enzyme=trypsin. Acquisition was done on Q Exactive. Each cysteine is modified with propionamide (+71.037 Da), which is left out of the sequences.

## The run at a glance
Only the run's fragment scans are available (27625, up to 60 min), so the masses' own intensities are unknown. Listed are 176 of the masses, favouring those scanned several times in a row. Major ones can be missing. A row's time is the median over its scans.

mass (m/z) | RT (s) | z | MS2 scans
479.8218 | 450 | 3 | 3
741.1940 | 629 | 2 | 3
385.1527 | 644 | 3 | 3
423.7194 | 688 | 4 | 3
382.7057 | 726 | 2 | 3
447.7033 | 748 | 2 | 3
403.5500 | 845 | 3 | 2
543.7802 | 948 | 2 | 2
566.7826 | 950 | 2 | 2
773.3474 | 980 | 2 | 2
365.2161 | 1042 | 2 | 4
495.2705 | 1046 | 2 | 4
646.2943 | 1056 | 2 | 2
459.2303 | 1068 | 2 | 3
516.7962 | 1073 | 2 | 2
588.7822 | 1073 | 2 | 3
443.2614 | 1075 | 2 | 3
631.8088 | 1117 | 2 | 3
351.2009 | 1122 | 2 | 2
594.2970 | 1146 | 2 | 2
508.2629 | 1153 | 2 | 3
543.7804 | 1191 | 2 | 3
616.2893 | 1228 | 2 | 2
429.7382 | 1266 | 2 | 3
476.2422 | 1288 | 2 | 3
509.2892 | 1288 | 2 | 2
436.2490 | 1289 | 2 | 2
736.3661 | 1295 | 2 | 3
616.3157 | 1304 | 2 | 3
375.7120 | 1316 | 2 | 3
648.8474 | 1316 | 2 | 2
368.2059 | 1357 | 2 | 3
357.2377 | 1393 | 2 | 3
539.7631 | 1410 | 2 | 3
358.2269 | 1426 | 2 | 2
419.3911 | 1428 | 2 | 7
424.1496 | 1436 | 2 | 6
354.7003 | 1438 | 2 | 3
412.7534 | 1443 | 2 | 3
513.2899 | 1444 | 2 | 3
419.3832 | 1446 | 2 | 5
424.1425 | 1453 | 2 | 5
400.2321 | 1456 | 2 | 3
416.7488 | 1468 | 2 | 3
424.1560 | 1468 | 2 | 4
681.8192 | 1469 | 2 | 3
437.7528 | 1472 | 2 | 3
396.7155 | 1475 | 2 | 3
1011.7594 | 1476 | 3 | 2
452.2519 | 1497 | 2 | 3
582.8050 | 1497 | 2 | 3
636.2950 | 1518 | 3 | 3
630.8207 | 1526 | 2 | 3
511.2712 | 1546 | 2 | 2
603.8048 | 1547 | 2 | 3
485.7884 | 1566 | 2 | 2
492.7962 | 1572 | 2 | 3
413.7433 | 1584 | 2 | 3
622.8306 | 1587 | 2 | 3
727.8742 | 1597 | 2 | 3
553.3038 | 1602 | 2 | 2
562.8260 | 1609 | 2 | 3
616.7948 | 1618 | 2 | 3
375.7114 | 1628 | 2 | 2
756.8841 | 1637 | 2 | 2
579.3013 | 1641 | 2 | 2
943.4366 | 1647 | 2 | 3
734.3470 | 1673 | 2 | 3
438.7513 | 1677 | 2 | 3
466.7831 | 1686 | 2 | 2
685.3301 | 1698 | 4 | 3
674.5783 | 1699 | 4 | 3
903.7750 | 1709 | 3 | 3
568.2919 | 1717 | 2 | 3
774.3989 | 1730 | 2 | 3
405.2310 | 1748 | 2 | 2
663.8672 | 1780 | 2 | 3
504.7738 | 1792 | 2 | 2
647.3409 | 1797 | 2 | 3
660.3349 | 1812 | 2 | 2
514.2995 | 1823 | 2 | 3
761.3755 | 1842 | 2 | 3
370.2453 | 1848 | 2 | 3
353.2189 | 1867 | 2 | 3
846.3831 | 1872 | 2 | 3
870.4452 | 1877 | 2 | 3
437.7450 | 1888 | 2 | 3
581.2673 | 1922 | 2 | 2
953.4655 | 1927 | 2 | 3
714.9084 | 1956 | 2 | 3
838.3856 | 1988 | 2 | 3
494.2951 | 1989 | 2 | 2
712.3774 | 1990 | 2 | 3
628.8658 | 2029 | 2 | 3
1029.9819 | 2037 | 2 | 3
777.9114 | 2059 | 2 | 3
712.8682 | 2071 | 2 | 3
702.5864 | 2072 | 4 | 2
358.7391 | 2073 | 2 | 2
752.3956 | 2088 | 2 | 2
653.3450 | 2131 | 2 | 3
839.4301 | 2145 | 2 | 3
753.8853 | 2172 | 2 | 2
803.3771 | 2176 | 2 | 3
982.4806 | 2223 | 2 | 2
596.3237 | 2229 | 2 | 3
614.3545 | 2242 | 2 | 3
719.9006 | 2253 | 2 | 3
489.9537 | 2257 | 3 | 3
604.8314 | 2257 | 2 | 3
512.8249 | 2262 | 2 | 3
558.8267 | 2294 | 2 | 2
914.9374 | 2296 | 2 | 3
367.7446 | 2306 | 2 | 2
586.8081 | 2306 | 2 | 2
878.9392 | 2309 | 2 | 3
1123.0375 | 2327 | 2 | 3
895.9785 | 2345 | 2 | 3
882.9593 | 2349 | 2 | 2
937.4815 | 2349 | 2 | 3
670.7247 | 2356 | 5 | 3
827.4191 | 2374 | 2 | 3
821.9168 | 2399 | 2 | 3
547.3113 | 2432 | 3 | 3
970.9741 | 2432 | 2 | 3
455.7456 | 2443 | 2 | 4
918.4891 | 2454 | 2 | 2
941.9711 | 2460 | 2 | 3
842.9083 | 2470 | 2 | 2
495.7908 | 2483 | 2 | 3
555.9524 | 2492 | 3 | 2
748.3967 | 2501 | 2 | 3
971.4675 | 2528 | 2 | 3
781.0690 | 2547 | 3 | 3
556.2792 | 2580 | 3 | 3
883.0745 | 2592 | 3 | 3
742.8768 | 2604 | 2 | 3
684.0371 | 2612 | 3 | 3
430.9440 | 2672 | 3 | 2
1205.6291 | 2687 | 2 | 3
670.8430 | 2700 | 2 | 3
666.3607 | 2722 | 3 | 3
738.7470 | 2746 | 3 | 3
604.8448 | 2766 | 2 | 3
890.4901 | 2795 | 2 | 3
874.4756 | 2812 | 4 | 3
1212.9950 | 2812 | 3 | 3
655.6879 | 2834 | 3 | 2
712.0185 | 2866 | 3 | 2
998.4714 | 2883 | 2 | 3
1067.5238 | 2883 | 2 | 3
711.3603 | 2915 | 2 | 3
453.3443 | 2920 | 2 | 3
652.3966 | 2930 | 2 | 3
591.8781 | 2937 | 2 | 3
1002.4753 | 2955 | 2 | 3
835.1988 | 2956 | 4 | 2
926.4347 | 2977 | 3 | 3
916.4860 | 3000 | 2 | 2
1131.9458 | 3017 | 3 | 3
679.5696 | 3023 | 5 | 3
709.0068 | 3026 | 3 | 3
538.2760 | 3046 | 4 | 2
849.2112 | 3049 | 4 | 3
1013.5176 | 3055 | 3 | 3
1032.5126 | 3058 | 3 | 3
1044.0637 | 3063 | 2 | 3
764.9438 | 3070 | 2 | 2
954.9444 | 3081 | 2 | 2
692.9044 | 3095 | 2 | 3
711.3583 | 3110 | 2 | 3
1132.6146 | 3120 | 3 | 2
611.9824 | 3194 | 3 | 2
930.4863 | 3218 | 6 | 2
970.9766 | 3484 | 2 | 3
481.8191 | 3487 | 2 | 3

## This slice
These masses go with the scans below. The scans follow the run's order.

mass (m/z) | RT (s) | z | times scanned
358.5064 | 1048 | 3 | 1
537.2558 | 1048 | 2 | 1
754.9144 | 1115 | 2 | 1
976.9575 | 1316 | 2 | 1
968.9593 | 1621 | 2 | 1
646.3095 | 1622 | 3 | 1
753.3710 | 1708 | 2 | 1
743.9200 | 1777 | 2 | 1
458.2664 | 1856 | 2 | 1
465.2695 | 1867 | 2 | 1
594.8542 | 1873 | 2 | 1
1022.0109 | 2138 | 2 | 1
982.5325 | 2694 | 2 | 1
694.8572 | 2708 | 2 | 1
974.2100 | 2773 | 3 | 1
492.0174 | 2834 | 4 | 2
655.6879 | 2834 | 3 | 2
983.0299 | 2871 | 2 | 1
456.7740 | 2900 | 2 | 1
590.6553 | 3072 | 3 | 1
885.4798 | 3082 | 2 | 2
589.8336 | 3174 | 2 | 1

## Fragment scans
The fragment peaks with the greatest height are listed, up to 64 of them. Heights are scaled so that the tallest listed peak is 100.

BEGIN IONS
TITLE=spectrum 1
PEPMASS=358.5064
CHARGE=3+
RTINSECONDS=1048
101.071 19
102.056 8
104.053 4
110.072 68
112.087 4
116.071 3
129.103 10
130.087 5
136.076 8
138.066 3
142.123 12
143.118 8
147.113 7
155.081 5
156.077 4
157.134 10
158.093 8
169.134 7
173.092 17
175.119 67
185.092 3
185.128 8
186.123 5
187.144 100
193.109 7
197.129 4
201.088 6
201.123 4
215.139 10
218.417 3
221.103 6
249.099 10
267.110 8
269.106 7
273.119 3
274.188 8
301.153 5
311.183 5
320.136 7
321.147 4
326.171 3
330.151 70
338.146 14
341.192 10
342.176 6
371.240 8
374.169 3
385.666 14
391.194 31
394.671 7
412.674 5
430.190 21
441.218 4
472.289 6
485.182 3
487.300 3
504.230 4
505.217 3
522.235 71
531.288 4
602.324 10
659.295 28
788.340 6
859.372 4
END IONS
Annotation:
a2	187.144
y4	522.235
y5++	330.151
imm H	110.072
y1	175.119
y3	391.194
y5	659.295
y7++	430.190
int(AE-CO)	173.092
y6-H2O++	385.666
int(AEH)	338.146
int(IA-CO)	157.134
b2	215.139
int(EH-H2O)	249.099
imm E	102.056
int(EH)	267.110
int(IA)	185.128
y1-NH3	158.093
int(HM)	269.106
int(AEH-H2O)	320.136
y6++	394.671
int(AE)	201.088
y6	788.340
b2-H2O	197.129
y5-H2O++	321.147
imm M	104.053
imm R-NH3	112.087
y7	859.372
y3-NH3	374.169
int(HMTD)	485.182
y2-NH3	273.119
Leading candidate: TIAEHMTDR (very strong)

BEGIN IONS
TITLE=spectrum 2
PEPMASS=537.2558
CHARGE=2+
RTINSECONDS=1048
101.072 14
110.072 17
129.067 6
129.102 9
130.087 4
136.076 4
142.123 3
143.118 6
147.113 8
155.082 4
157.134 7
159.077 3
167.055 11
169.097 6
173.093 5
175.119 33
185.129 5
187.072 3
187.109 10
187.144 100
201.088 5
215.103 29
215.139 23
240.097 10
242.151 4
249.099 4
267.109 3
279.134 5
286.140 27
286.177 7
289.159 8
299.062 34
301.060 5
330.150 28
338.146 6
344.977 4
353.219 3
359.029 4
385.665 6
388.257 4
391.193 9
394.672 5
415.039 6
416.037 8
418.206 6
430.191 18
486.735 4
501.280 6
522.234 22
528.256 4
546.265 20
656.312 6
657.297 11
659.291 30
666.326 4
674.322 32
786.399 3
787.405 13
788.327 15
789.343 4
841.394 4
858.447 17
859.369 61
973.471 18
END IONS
The same neutral mass as scan 1, at another charge and at about the same time. Recurring here: that scan's y3, y4, y5, y5++, y6, y6++, y7 and y7++.
Annotation:
a2	187.144
y7	859.369
y1	175.119
y5	659.291
y5++	330.150
b2	215.139
y4	522.234
y7++	430.191
imm H	110.072
y6	788.327
y3	391.193
b3	286.177
int(IA-CO)	157.134
int(AEH)	338.146
y6-H2O++	385.665
int(AE-CO)	173.093
int(IA)	185.129
y6++	394.672
int(AE)	201.088
y8++	486.735
prec-H2O++	528.256
int(EH-H2O)	249.099
int(EH)	267.109
Leading candidate: TIAEHMTDR (very strong)
Likely also present: VDALQQENR, 2+, precursor 536.77. Ions: b2 215.103, b3 286.140, y3 418.206, y4 546.265, y5 674.322, y6 787.405, y7 858.447, y8 973.471

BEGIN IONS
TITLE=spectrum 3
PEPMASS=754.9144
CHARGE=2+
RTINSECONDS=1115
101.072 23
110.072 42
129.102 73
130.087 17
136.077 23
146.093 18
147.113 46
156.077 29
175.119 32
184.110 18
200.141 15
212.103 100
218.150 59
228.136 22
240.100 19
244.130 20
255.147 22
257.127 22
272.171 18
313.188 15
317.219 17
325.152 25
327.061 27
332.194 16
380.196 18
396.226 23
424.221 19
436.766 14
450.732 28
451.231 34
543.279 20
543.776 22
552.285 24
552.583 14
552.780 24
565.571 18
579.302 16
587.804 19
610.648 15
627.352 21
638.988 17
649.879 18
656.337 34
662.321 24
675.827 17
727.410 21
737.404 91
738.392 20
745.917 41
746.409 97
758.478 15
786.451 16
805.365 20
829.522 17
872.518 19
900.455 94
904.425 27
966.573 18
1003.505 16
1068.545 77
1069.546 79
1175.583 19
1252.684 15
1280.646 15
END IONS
Annotation:
y1-H2O	129.102
y2	218.150
y1	147.113
imm H	110.072
b10-NH3	904.425
b12-NH3++	552.780
b12-H2O++	552.285
a1	101.072
b2	257.127
b9-NH3	805.365
b13-NH3	1175.583
b2-NH3	240.100
b13-H2O++	587.804
y10	966.573
y1-NH3	130.087
y3	317.219
y9	829.522
b11-NH3	1003.505
y2-H2O	200.141
y8	758.478
Leading candidate: QQTGGAHAAVVTAVAK (strong)

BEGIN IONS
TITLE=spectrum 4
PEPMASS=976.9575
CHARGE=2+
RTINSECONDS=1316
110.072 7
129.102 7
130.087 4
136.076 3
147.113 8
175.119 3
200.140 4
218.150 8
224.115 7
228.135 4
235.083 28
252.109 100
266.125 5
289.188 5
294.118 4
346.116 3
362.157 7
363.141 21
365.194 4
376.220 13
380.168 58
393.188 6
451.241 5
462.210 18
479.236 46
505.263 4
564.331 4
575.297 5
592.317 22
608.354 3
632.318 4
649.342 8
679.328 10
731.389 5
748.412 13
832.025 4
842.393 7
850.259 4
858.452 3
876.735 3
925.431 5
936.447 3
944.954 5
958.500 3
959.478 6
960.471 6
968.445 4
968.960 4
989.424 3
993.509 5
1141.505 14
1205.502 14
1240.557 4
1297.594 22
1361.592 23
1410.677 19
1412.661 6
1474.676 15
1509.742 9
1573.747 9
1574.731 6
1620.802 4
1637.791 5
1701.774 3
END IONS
Annotation:
b2	252.109
b3	380.168
b4	479.236
b2-NH3	235.083
b5	592.317
y13-CH4SO	1297.594
b3-NH3	363.141
y14-CH4SO	1410.677
b4-NH3	462.210
y14	1474.676
y11-CH4SO	1141.505
y11	1205.502
y4	376.220
b7	748.412
y7	679.328
y15-CH4SO	1509.742
y15	1573.747
b6	649.342
y2	218.150
y1	147.113
b3-H2O	362.157
y1-H2O	129.102
y8	842.393
imm H	110.072
a2	224.115
a4	451.241
b5-NH3	575.297
prec-CH4SO++	944.954
y9-CH4SO	925.431
b7-NH3	731.389
int(HQ)	266.125
y3	289.188
y1-NH3	130.087
prec-NH3++	968.445
y2-H2O	200.140
int(HQV)	365.194
y5	505.263
b6-NH3	632.318
int(QV)	228.135
y9	989.424
imm Y	136.076
Leading candidate: NHQVIGVSEM(+15.99)YSSESAAK (very strong)

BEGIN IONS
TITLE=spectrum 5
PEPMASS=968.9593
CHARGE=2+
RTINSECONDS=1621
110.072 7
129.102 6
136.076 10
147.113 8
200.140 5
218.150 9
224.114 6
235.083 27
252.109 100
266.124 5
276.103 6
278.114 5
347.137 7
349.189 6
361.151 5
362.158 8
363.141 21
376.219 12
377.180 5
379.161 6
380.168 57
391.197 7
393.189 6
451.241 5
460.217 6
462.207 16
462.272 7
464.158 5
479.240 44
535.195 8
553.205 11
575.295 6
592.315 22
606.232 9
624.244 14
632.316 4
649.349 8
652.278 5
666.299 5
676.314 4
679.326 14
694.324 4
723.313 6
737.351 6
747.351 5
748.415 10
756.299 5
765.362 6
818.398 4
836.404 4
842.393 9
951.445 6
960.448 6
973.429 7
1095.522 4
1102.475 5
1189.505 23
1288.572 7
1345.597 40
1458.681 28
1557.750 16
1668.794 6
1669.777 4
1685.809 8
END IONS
Against scan 4, this peptide measures about 16.00 Da lighter. The peaks in common include scan 4's b5, b6, b7, y1, y2, y4, y7 and y8. Shifted by that mass: scan 4's y9 to 973.429, y11 to 1189.505, y14 to 1458.681, y15 to 1557.750.
Annotation:
b2	252.109
b3	380.168
b4	479.240
y14	1458.681
b2-NH3	235.083
y11	1189.505
b5	592.315
b3-NH3	363.141
b4-NH3	462.207
y15	1557.750
y7	679.326
y4	376.219
b7	748.415
imm Y	136.076
y8	842.393
y2	218.150
b3-H2O	362.158
y16	1685.809
b6	649.349
y1	147.113
y9	973.429
imm H	110.072
y12	1288.572
a2	224.114
b5-NH3	575.295
y1-H2O	129.102
y16-NH3	1668.794
prec-NH3++	960.448
int(HQ)	266.124
a4	451.241
y2-H2O	200.140
y10	1102.475
b6-NH3	632.316
b10	1095.522
Leading candidate: NHQVIGVSEMYSSESAAK (very strong)

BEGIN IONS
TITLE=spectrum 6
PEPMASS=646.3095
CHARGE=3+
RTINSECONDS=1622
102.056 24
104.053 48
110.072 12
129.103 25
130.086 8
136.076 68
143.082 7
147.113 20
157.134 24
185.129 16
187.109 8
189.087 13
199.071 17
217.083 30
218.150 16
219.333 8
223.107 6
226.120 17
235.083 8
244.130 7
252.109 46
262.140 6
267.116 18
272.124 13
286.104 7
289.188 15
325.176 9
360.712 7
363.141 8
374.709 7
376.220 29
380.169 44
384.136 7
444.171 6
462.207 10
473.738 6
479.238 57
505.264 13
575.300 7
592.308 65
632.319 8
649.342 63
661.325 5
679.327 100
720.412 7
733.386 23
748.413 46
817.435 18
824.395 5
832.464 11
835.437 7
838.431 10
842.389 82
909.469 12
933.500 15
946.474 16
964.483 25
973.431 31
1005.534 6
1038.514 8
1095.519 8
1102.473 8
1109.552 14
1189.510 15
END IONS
Same neutral mass as scan 5, at another charge and at about the same time. Shared peaks include scan 5's y1, y2, y4, y7, y8, y9, y10 and y11.
Annotation:
y7	679.327
y8	842.389
imm Y	136.076
b6	649.342
b4	479.238
imm M	104.053
b2	252.109
b7	748.413
b3	380.169
y9	973.431
int(SE)	217.083
y4	376.220
y1-H2O	129.103
b9	964.483
imm E	102.056
y1	147.113
b8-H2O	817.435
int(SE-H2O)	199.071
y2	218.150
b9-H2O	946.474
y11	1189.510
y3	289.188
int(SE-CO)	189.087
y5	505.264
imm H	110.072
b4-NH3	462.207
b6++	325.176
b2-NH3	235.083
b10	1095.519
b3-NH3	363.141
int(VS)	187.109
y1-NH3	130.086
y10	1102.473
b6-NH3	632.319
b7++	374.709
a7	720.412
int(AA)	143.082
y5-H2O++	244.130
b8	835.437
b5-NH3	575.300
b9-H2O++	473.738
Leading candidate: NHQVIGVSEMYSSESAAK (very strong)

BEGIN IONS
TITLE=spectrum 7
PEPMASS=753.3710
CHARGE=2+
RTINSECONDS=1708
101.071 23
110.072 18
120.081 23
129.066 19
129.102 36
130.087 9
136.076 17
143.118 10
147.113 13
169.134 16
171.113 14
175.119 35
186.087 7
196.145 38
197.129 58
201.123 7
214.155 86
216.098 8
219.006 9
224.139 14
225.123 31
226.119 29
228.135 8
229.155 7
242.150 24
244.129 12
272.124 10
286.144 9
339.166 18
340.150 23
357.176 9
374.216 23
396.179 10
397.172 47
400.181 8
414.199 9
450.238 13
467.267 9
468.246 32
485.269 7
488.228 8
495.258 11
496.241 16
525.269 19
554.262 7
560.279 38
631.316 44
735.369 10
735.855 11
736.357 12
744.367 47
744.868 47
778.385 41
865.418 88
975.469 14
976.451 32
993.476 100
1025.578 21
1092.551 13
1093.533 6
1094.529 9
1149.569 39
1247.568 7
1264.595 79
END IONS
Annotation:
y9	993.476
y8	865.418
a2	214.155
y12	1264.595
prec-H2O++ 13C	744.868
prec-H2O++	744.367
b4-NH3	397.172
y6	631.316
y7	778.385
y11	1149.569
y5	560.279
y1	175.119
y9-NH3	976.451
b2-NH3	225.123
b2	242.150
y3	374.216
a1	101.071
imm F	120.081
b3-NH3	340.150
int(AG)	129.066
b3-H2O	339.166
b5-NH3	496.241
y9-H2O	975.469
b2-H2O	224.139
y10	1092.551
b5-H2O	495.258
int(DGV)	272.124
b4	414.199
b3	357.176
int(QS)	216.098
int(DGVQ)	400.181
int(VQ)	228.135
y12-NH3	1247.568
Leading candidate: QIDGVQSFAGEAQR (very strong)

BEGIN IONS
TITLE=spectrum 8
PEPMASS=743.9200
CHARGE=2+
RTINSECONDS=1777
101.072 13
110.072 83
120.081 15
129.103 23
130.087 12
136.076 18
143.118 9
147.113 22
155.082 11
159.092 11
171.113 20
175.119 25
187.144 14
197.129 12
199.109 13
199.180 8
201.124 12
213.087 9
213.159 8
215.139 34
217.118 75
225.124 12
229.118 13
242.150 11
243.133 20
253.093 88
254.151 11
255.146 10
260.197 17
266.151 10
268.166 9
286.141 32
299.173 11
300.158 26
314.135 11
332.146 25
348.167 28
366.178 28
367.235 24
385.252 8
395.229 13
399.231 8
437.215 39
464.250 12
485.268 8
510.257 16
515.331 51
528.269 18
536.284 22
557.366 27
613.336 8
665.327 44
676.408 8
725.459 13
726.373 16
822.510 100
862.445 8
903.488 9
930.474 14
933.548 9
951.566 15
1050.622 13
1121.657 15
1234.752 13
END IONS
Annotation:
y8	822.510
b2	253.093
imm H	110.072
b6	665.327
b4	437.215
b3	366.178
b3-H2O	348.167
y5	557.366
int(DLA)	300.158
y1-H2O	129.103
b5	536.284
y1	147.113
int(AV)	171.113
y2	260.197
y11	1121.657
b9	930.474
y12	1234.752
y10	1050.622
int(PT)	199.109
y7	725.459
int(DL)	229.118
int(PPAPT)	464.250
y1-NH3	130.087
int(TV)	201.124
int(PPA)	266.151
y9-H2O	933.548
int(AV-CO)	143.118
int(VL)	213.159
Leading candidate: HDLAVEPPAPTVLK (very strong)

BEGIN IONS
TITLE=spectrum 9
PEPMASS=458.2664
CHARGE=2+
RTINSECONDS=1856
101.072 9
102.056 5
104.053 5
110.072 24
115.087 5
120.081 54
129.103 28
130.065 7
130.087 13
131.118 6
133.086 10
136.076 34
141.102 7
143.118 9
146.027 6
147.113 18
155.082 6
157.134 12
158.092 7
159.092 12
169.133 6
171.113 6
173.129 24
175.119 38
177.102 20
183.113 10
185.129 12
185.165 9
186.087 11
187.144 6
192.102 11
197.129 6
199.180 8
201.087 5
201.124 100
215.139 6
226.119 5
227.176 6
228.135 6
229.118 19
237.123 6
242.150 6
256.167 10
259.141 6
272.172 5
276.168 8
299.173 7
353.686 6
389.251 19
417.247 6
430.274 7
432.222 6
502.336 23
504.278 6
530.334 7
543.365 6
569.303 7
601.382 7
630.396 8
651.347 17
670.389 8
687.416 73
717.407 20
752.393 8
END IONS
Annotation:
a2	201.124
y6	687.416
y1	175.119
y4	502.336
b2	229.118
y3	389.251
imm Q	101.072
y2	276.168
y5	630.396
y6-NH3	670.389
y1-NH3	158.092
int(LGQ)	299.173
y2-NH3	259.141
Leading candidate: DLGQIITR (very strong)

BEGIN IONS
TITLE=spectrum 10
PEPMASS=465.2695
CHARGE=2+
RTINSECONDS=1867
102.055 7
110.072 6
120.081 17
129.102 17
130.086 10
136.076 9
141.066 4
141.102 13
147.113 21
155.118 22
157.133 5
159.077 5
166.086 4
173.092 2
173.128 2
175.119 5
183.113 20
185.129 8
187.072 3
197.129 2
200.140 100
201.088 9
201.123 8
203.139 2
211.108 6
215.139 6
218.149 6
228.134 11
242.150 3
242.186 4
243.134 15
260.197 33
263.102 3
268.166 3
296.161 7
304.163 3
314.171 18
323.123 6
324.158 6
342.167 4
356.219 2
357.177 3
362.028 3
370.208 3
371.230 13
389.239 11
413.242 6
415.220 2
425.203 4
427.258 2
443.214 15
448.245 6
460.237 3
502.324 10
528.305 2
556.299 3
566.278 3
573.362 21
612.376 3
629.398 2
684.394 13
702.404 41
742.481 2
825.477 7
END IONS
Annotation:
a2	200.140
y6	702.404
y2	260.197
y5	573.362
y1	147.113
int(IEA)	314.171
y1-H2O	129.102
int(IE)	243.134
int(EALE)	443.214
y3-H2O	371.230
y6-H2O	684.394
b2	228.134
y3	389.239
y1-NH3	130.086
y4	502.324
int(EA)	201.088
int(AL)	185.129
int(IEA-H2O)	296.161
imm E	102.055
b2-NH3	211.108
int(IE-CO)	215.139
int(AL-CO)	157.133
y2-H2O	242.186
b3	357.177
int(EA-CO)	173.092
int(LEL)	356.219
int(IEAL)	427.258
Leading candidate: NIEALELK (very strong)

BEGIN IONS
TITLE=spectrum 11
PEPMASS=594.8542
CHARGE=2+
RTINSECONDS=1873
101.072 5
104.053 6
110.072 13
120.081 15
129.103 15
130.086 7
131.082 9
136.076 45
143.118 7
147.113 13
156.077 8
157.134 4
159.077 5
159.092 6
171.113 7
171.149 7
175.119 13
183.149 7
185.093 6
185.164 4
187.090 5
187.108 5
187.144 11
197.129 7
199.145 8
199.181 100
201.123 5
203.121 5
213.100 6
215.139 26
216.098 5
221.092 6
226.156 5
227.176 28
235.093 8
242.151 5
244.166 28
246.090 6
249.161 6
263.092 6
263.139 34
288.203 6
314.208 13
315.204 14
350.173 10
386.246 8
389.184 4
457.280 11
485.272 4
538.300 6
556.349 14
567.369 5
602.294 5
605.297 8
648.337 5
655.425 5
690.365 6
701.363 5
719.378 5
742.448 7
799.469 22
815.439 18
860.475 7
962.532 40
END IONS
Annotation:
a2	199.181
imm Y	136.076
y10	962.532
b2	227.176
y2	244.166
y9	799.469
y1-H2O	129.103
y3	315.204
y6	556.349
y1	147.113
y5	457.280
int(VV)	199.145
y8	742.448
int(VA-CO)	143.118
y1-NH3	130.086
int(VV-CO)	171.149
int(VA)	171.113
int(YG)	221.092
int(SV)	187.108
int(VAA)	242.151
y2-H2O	226.156
Leading candidate: LIYGSVVAAAPK (very strong)

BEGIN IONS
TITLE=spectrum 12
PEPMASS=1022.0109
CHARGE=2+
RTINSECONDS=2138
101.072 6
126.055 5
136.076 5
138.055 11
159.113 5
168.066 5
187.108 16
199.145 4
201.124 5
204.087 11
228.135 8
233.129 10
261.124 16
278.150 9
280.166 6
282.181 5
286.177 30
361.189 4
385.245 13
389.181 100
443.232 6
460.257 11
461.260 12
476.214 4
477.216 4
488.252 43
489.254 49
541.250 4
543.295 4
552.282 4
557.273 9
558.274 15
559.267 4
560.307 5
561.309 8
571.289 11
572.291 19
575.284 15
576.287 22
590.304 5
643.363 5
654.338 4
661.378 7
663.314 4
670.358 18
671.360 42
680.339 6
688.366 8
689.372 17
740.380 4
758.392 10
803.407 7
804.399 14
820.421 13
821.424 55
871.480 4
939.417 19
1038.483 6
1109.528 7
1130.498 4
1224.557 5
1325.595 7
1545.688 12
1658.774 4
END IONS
Annotation:
b3	286.177
y8	939.417
b2	187.108
b4	385.245
y14	1545.688
y10	1109.528
y12	1325.595
y9	1038.483
y5	680.339
imm Q	101.072
a2	159.113
imm Y	136.076
y11	1224.557
y4	552.282
y15	1658.774
y12++	663.314
Leading candidate: SVVVLGYTDAVGSDQYNQK (very strong)

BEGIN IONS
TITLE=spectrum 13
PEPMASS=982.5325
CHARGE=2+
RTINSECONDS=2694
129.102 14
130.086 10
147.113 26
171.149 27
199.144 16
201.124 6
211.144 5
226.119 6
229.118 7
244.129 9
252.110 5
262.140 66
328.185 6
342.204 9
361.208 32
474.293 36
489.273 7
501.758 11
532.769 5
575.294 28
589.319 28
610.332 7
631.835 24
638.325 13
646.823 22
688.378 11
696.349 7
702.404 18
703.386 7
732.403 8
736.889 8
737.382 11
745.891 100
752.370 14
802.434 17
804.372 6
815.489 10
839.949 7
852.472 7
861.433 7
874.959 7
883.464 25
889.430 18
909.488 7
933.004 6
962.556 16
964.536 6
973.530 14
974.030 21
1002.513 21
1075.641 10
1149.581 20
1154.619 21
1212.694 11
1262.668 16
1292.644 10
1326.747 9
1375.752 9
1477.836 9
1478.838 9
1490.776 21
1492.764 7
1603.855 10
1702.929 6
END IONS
Annotation:
b14++	745.891
y2	262.140
y4	474.293
y3	361.208
y5	589.319
b11++	575.294
a2	171.149
y1	147.113
y16++	883.464
b12++	631.835
b10	1002.513
b14	1490.776
prec-H2O++ 13C	974.030
b11	1149.581
b9	889.430
y6	702.404
b15++	802.434
b12	1262.668
y8	962.556
b2	199.144
y1-H2O	129.102
prec-H2O++	973.530
b8	752.370
b7	638.325
b10++	501.758
b13++	688.378
b14-NH3++	737.382
y10	1212.694
y9	1075.641
y7	815.489
y1-NH3	130.086
b15	1603.855
y11	1326.747
int(LLD)	342.204
b13	1375.752
y2-H2O	244.129
b14-H2O++	736.889
y12++	732.403
b17++	909.488
y16-NH3++	874.959
a9	861.433
y15++	839.949
a7	610.332
int(FLLD)	489.273
int(LD)	229.118
b16	1702.929
y17++	933.004
int(DLV)	328.185
int(LD-CO)	201.124
int(HN)	252.110
Leading candidate: VVSGGTHNHLFLLDLVDK (very strong)

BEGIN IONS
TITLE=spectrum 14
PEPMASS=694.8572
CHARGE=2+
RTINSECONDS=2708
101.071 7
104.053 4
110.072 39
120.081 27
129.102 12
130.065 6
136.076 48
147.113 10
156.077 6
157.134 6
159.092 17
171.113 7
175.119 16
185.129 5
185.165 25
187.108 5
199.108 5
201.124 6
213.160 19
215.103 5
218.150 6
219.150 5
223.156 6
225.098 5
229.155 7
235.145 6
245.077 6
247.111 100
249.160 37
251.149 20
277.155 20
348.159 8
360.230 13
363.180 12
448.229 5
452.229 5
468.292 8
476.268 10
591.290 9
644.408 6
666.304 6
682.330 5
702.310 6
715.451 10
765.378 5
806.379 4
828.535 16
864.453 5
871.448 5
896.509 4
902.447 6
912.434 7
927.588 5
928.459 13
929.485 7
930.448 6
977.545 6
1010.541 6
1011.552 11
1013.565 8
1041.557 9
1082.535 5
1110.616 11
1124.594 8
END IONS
Annotation:
y2	247.111
imm H	110.072
imm F	120.081
a2	185.165
b2	213.160
b3	360.230
b10	1041.557
a10	1013.565
b11-H2O	1124.594
y3	348.159
b8	871.448
imm M	104.053
Leading candidate: VLFVMSHGGITPM (weak); or VLFVMSHGGLTPM (weak)
I/L variants: identical fragment masses.

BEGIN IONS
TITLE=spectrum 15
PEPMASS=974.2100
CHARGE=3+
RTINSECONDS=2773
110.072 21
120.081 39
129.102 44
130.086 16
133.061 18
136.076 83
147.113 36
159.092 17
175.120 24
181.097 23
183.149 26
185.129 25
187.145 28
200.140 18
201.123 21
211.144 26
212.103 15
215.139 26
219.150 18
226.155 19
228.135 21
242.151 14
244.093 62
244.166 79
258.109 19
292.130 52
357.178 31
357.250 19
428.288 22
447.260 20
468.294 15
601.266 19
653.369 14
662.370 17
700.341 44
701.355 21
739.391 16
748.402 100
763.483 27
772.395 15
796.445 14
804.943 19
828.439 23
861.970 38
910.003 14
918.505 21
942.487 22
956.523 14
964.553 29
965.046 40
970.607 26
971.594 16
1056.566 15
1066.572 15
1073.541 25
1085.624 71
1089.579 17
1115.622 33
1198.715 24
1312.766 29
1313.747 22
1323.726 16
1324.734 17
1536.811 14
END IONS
Annotation:
b14++	748.402
imm Y	136.076
y2	244.166
y11	1085.624
int(AGD)	244.093
b2	292.130
b6	700.341
y1-H2O	129.102
b16++	861.970
y1	147.113
int(LAGD)	357.178
int(LT-CO)	187.145
int(LT)	215.139
int(PL-CO)	183.149
y10	970.607
int(PL)	211.144
int(LA)	185.129
y12	1198.715
b7	828.439
y4	428.288
b17++	918.505
int(TV)	201.123
int(IN)	228.135
imm H	110.072
b5	601.266
y2-H2O	226.155
y3	357.250
b15++	804.943
int(IN-CO)	200.140
b12++	662.370
b14-H2O++	739.391
y1-NH3	130.086
int(LAG)	242.151
b17-NH3++	910.003
b12-H2O++	653.369
Leading candidate: YQATHVKPLTLAGDINIDGTTVAIALPK (very strong)

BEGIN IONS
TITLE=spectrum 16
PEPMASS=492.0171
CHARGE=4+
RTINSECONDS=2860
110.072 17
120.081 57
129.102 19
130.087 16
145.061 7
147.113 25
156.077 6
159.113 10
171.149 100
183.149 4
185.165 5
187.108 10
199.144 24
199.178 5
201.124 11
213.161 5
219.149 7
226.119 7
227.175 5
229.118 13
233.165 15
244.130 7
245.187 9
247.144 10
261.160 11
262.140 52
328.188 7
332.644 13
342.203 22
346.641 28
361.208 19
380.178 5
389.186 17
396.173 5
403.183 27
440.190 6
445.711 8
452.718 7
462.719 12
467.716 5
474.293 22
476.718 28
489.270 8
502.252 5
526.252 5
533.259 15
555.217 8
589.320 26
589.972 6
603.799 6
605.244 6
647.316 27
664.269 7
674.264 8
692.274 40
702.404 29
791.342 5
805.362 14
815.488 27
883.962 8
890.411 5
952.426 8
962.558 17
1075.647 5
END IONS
Relative to scan 13, this peptide measures about 0.99 Da heavier. Recurring here: scan 13's y2, y3, y4, y5, y6, y7, y8 and y9. Moved by the same mass, divided by the ion's charge: that scan's b9 to 890.411, b10++ to 502.252, y16++ to 883.962.
Annotation:
a2	171.149
imm F	120.081
y2	262.140
y6	702.404
y7	815.488
y5	589.320
y1	147.113
b2	199.144
y4	474.293
int(LLD)	342.203
y3	361.208
y1-H2O	129.102
y8	962.558
imm H	110.072
y1-NH3	130.087
int(LF-CO)	233.165
int(LD)	229.118
int(LF)	261.160
int(LD-CO)	201.124
int(VS-CO)	159.113
int(VS)	187.108
int(FLLD)	489.270
b9++	445.711
y16++	883.962
int(SG)	145.061
int(DLV)	328.188
y2-H2O	244.130
int(LL)	227.175
int(LV-CO)	185.165
y9	1075.647
b9	890.411
int(LV)	213.161
b10++	502.252
Leading candidate: VVSGGTHN(+0.98)HLFLLDLVDK (strong)

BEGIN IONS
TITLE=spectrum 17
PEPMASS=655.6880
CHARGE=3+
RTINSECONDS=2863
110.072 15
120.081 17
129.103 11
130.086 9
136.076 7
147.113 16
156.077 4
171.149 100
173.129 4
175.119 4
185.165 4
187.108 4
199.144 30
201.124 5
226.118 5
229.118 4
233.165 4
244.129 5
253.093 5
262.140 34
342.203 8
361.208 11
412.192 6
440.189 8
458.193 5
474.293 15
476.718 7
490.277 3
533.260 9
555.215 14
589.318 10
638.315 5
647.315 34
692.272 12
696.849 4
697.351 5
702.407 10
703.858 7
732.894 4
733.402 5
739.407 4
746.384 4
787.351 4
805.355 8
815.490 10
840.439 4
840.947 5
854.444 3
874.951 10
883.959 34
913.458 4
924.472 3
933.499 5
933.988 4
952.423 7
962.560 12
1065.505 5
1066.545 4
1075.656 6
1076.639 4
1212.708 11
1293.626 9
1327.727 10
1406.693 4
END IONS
Same neutral mass as scan 16, at another charge and at about the same time. The peaks in common include that scan's y3, y4, y5, y6, y7, y8, y9 and y16++.
Annotation:
a2	171.149
y16++	883.959
y2	262.140
b2	199.144
imm F	120.081
y1	147.113
imm H	110.072
y4	474.293
y8	962.560
y3	361.208
y1-H2O	129.103
y10	1212.708
y16-H2O++	874.951
y11	1327.727
y7	815.490
y5	589.318
y6	702.407
y1-NH3	130.086
int(LLD)	342.203
y9	1075.656
y15++ 13C	840.947
y17++	933.499
y12++ 13C	733.402
y2-H2O	244.129
int(LD-CO)	201.124
int(HN(+0.98))	253.093
int(VS)	187.108
int(LD)	229.118
y12++	732.894
y15++	840.439
b14++	746.384
Leading candidate: VVSGGTHN(+0.98)HLFLLDLVDK (very strong)

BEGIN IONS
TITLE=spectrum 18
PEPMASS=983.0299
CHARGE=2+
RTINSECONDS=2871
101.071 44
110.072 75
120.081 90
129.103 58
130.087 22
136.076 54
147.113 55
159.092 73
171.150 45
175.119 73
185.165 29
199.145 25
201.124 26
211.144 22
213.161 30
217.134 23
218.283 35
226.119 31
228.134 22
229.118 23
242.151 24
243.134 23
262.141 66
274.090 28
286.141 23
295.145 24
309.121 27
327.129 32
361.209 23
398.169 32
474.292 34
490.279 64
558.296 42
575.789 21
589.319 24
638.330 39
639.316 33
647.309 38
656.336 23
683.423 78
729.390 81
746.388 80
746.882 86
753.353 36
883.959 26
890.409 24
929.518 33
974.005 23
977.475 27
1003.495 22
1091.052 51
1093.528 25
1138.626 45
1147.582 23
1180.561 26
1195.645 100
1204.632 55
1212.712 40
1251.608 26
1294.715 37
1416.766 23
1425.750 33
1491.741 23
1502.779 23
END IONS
Same neutral mass as scan 17, in a different charge state and at about the same time. Shared peaks include scan 17's b14++, y1, y2, y3, y4, y5, y10 and y16++.
Annotation:
imm F	120.081
b14++	746.388
imm H	110.072
y2	262.141
y1-H2O	129.103
y1	147.113
a2	171.150
y10	1212.712
b7	638.330
b8	753.353
y4	474.292
y16++	883.959
b2	199.145
b9	890.409
y5	589.319
b14	1491.741
y3	361.209
b10	1003.495
y1-NH3	130.087
b11++	575.789
Leading candidate: VVSGGTHN(+0.98)HLFLLDLVDK (strong)

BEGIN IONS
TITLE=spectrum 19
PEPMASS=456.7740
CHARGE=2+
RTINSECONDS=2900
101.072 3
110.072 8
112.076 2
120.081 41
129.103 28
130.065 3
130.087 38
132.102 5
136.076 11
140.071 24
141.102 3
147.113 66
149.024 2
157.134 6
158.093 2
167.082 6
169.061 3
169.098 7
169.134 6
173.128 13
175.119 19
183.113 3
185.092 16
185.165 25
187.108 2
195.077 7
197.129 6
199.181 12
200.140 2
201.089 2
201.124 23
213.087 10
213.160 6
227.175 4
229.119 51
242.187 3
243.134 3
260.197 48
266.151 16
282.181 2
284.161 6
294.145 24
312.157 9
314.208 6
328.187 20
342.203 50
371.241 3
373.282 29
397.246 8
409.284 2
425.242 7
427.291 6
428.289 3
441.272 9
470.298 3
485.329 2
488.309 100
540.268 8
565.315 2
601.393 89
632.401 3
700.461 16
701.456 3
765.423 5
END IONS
Annotation:
y4	488.309
y5	601.393
y1	147.113
int(ID)	229.119
int(IDL)	342.203
y2	260.197
y1-NH3	130.087
y3	373.282
y1-H2O	129.103
int(VI-CO)	185.165
b3-H2O	294.145
int(TV)	201.124
int(VID)	328.187
a2	185.092
y6	700.461
int(TV-CO)	173.128
int(LI-CO)	199.181
b2	213.087
int(VIDL)	441.272
b3	312.157
b5	540.268
a4	397.246
b2-H2O	195.077
b4	425.242
a3	284.161
int(VI)	213.160
int(TVI)	314.208
int(LI)	227.175
y2-H2O	242.187
imm Q	101.072
int(TV-H2O)	183.113
y4-H2O	470.298
Leading candidate: (-17.03)-QTVIDLIK (very strong)

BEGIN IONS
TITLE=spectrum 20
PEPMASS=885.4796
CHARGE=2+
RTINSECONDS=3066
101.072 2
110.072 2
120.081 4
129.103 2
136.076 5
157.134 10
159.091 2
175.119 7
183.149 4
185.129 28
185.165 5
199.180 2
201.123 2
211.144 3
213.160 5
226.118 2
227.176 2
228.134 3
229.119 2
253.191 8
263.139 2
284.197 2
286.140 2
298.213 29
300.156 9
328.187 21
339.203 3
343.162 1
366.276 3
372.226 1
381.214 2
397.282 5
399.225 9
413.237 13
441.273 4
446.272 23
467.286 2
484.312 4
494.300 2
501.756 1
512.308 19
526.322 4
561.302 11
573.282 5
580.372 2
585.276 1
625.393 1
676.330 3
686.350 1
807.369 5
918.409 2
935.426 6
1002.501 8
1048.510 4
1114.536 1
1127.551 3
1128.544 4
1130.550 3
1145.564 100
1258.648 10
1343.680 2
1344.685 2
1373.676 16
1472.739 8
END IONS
Annotation:
y10	1145.564
b3	298.213
b2	185.129
y4	446.272
int(IVD)	328.187
b5	512.308
y12	1373.676
y5	561.302
y11	1258.648
a2	157.134
y13	1472.739
y1	175.119
y8	935.426
int(IV-CO)	185.165
y7	807.369
y10++	573.282
int(IV)	213.160
b4	397.282
y10-NH3	1128.544
a5	484.312
y9	1048.510
int(IP-CO)	183.149
int(LIVD)	441.273
y6	676.330
int(IP)	211.144
int(PLQ)	339.203
y10-H2O	1127.551
int(LI)	227.176
int(DI-CO)	201.123
imm Q	101.072
b5-H2O	494.300
int(LI-CO)	199.180
int(DI)	229.119
b6	625.393
y3-NH3	372.226
Leading candidate: ALIVDIPLQMDDGTIR (very strong)

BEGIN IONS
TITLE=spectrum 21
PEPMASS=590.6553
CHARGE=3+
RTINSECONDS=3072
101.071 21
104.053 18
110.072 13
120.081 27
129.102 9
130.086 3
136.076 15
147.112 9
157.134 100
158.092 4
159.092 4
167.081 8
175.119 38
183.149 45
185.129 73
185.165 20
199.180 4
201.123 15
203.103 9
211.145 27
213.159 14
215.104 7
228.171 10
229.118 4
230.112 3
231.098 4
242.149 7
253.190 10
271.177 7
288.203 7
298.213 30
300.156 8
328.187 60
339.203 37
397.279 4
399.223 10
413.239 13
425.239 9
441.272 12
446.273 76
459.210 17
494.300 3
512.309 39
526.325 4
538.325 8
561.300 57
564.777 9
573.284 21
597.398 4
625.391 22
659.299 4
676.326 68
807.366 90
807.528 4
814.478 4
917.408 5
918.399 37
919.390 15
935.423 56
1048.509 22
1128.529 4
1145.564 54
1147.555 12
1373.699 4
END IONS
Same neutral mass as scan 20, at another charge and at about the same time. The peaks in common include that scan's y4, y5, y6, y7, y8, y9, y10 and y10++.
Annotation:
a2	157.134
y7	807.366
y4	446.273
b2	185.129
y6	676.326
int(IVD)	328.187
y5	561.300
y8	935.423
y10	1145.564
int(IP-CO)	183.149
b5	512.309
y1	175.119
y8-NH3	918.399
int(PLQ)	339.203
b3	298.213
int(IP)	211.145
b6	625.391
y9	1048.509
imm Q	101.071
y10++	573.284
int(IV-CO)	185.165
imm M	104.053
y8-H2O++	459.210
int(DI-CO)	201.123
int(IV)	213.159
int(LIVD)	441.272
y10-NH3++	564.777
int(VDIP)	425.239
y2-NH3	271.177
y2	288.203
int(VD)	215.104
int(LQ)	242.149
y8-H2O	917.408
b4	397.279
y1-NH3	158.092
y10-NH3	1128.529
int(DI)	229.118
a6	597.398
y6-NH3	659.299
b5-H2O	494.300
Leading candidate: ALIVDIPLQMDDGTIR (very strong)

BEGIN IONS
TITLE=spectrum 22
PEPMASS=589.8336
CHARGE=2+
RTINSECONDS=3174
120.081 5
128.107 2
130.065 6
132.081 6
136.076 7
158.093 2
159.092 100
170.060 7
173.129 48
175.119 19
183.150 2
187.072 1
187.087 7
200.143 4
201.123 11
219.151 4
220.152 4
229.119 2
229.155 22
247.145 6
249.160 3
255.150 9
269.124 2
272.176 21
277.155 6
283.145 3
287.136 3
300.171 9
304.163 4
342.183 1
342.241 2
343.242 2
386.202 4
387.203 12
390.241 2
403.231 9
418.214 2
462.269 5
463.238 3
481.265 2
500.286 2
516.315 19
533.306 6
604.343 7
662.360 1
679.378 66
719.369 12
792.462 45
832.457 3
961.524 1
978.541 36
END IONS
Annotation:
imm W	159.092
y5	679.378
a2	173.129
y6	792.462
y7	978.541
int(LW-CO)	272.176
y4	516.315
y1	175.119
b3	387.203
b2	201.123
int(LW)	300.171
y3	403.231
imm Y	136.076
int(LY)	277.155
y2	304.163
y3-NH3	386.202
int(LY-CO)	249.160
int(WLY)	463.238
y2-NH3	287.136
y7-NH3++	481.265
int(LYL)	390.241
y1-NH3	158.093
b4	500.286
int(VE)	229.119
y7-NH3	961.524
Leading candidate: SLWLYLVER (very strong)

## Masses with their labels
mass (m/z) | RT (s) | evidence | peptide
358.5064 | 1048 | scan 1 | TIAEHMTDR
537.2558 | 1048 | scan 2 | TIAEHMTDR
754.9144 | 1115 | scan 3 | QQTGGAHAAVVTAVAK
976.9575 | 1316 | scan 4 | NHQVIGVSEM(+15.99)YSSESAAK
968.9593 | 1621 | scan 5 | NHQVIGVSEMYSSESAAK
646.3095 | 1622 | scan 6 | NHQVIGVSEMYSSESAAK
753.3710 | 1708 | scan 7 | QIDGVQSFAGEAQR
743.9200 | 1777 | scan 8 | HDLAVEPPAPTVLK
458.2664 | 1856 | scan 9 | DLGQIITR
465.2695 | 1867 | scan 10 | NIEALELK
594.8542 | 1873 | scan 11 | LIYGSVVAAAPK
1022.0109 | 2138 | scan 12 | SVVVLGYTDAVGSDQYNQK
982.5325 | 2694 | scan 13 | VVSGGTHNHLFLLDLVDK
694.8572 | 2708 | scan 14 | VLFVMSHGGITPM (I or L uncertain)
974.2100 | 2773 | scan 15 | YQATHVKPLTLAGDINIDGTTVAIALPK
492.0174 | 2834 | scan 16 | VVSGGTHN(+0.98)HLFLLDLVDK
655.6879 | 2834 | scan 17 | VVSGGTHN(+0.98)HLFLLDLVDK
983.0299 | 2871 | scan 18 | VVSGGTHN(+0.98)HLFLLDLVDK
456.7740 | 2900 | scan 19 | (-17.03)-QTVIDLIK
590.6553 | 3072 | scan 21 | ALIVDIPLQMDDGTIR
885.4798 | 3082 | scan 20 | ALIVDIPLQMDDGTIR
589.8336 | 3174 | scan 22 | SLWLYLVER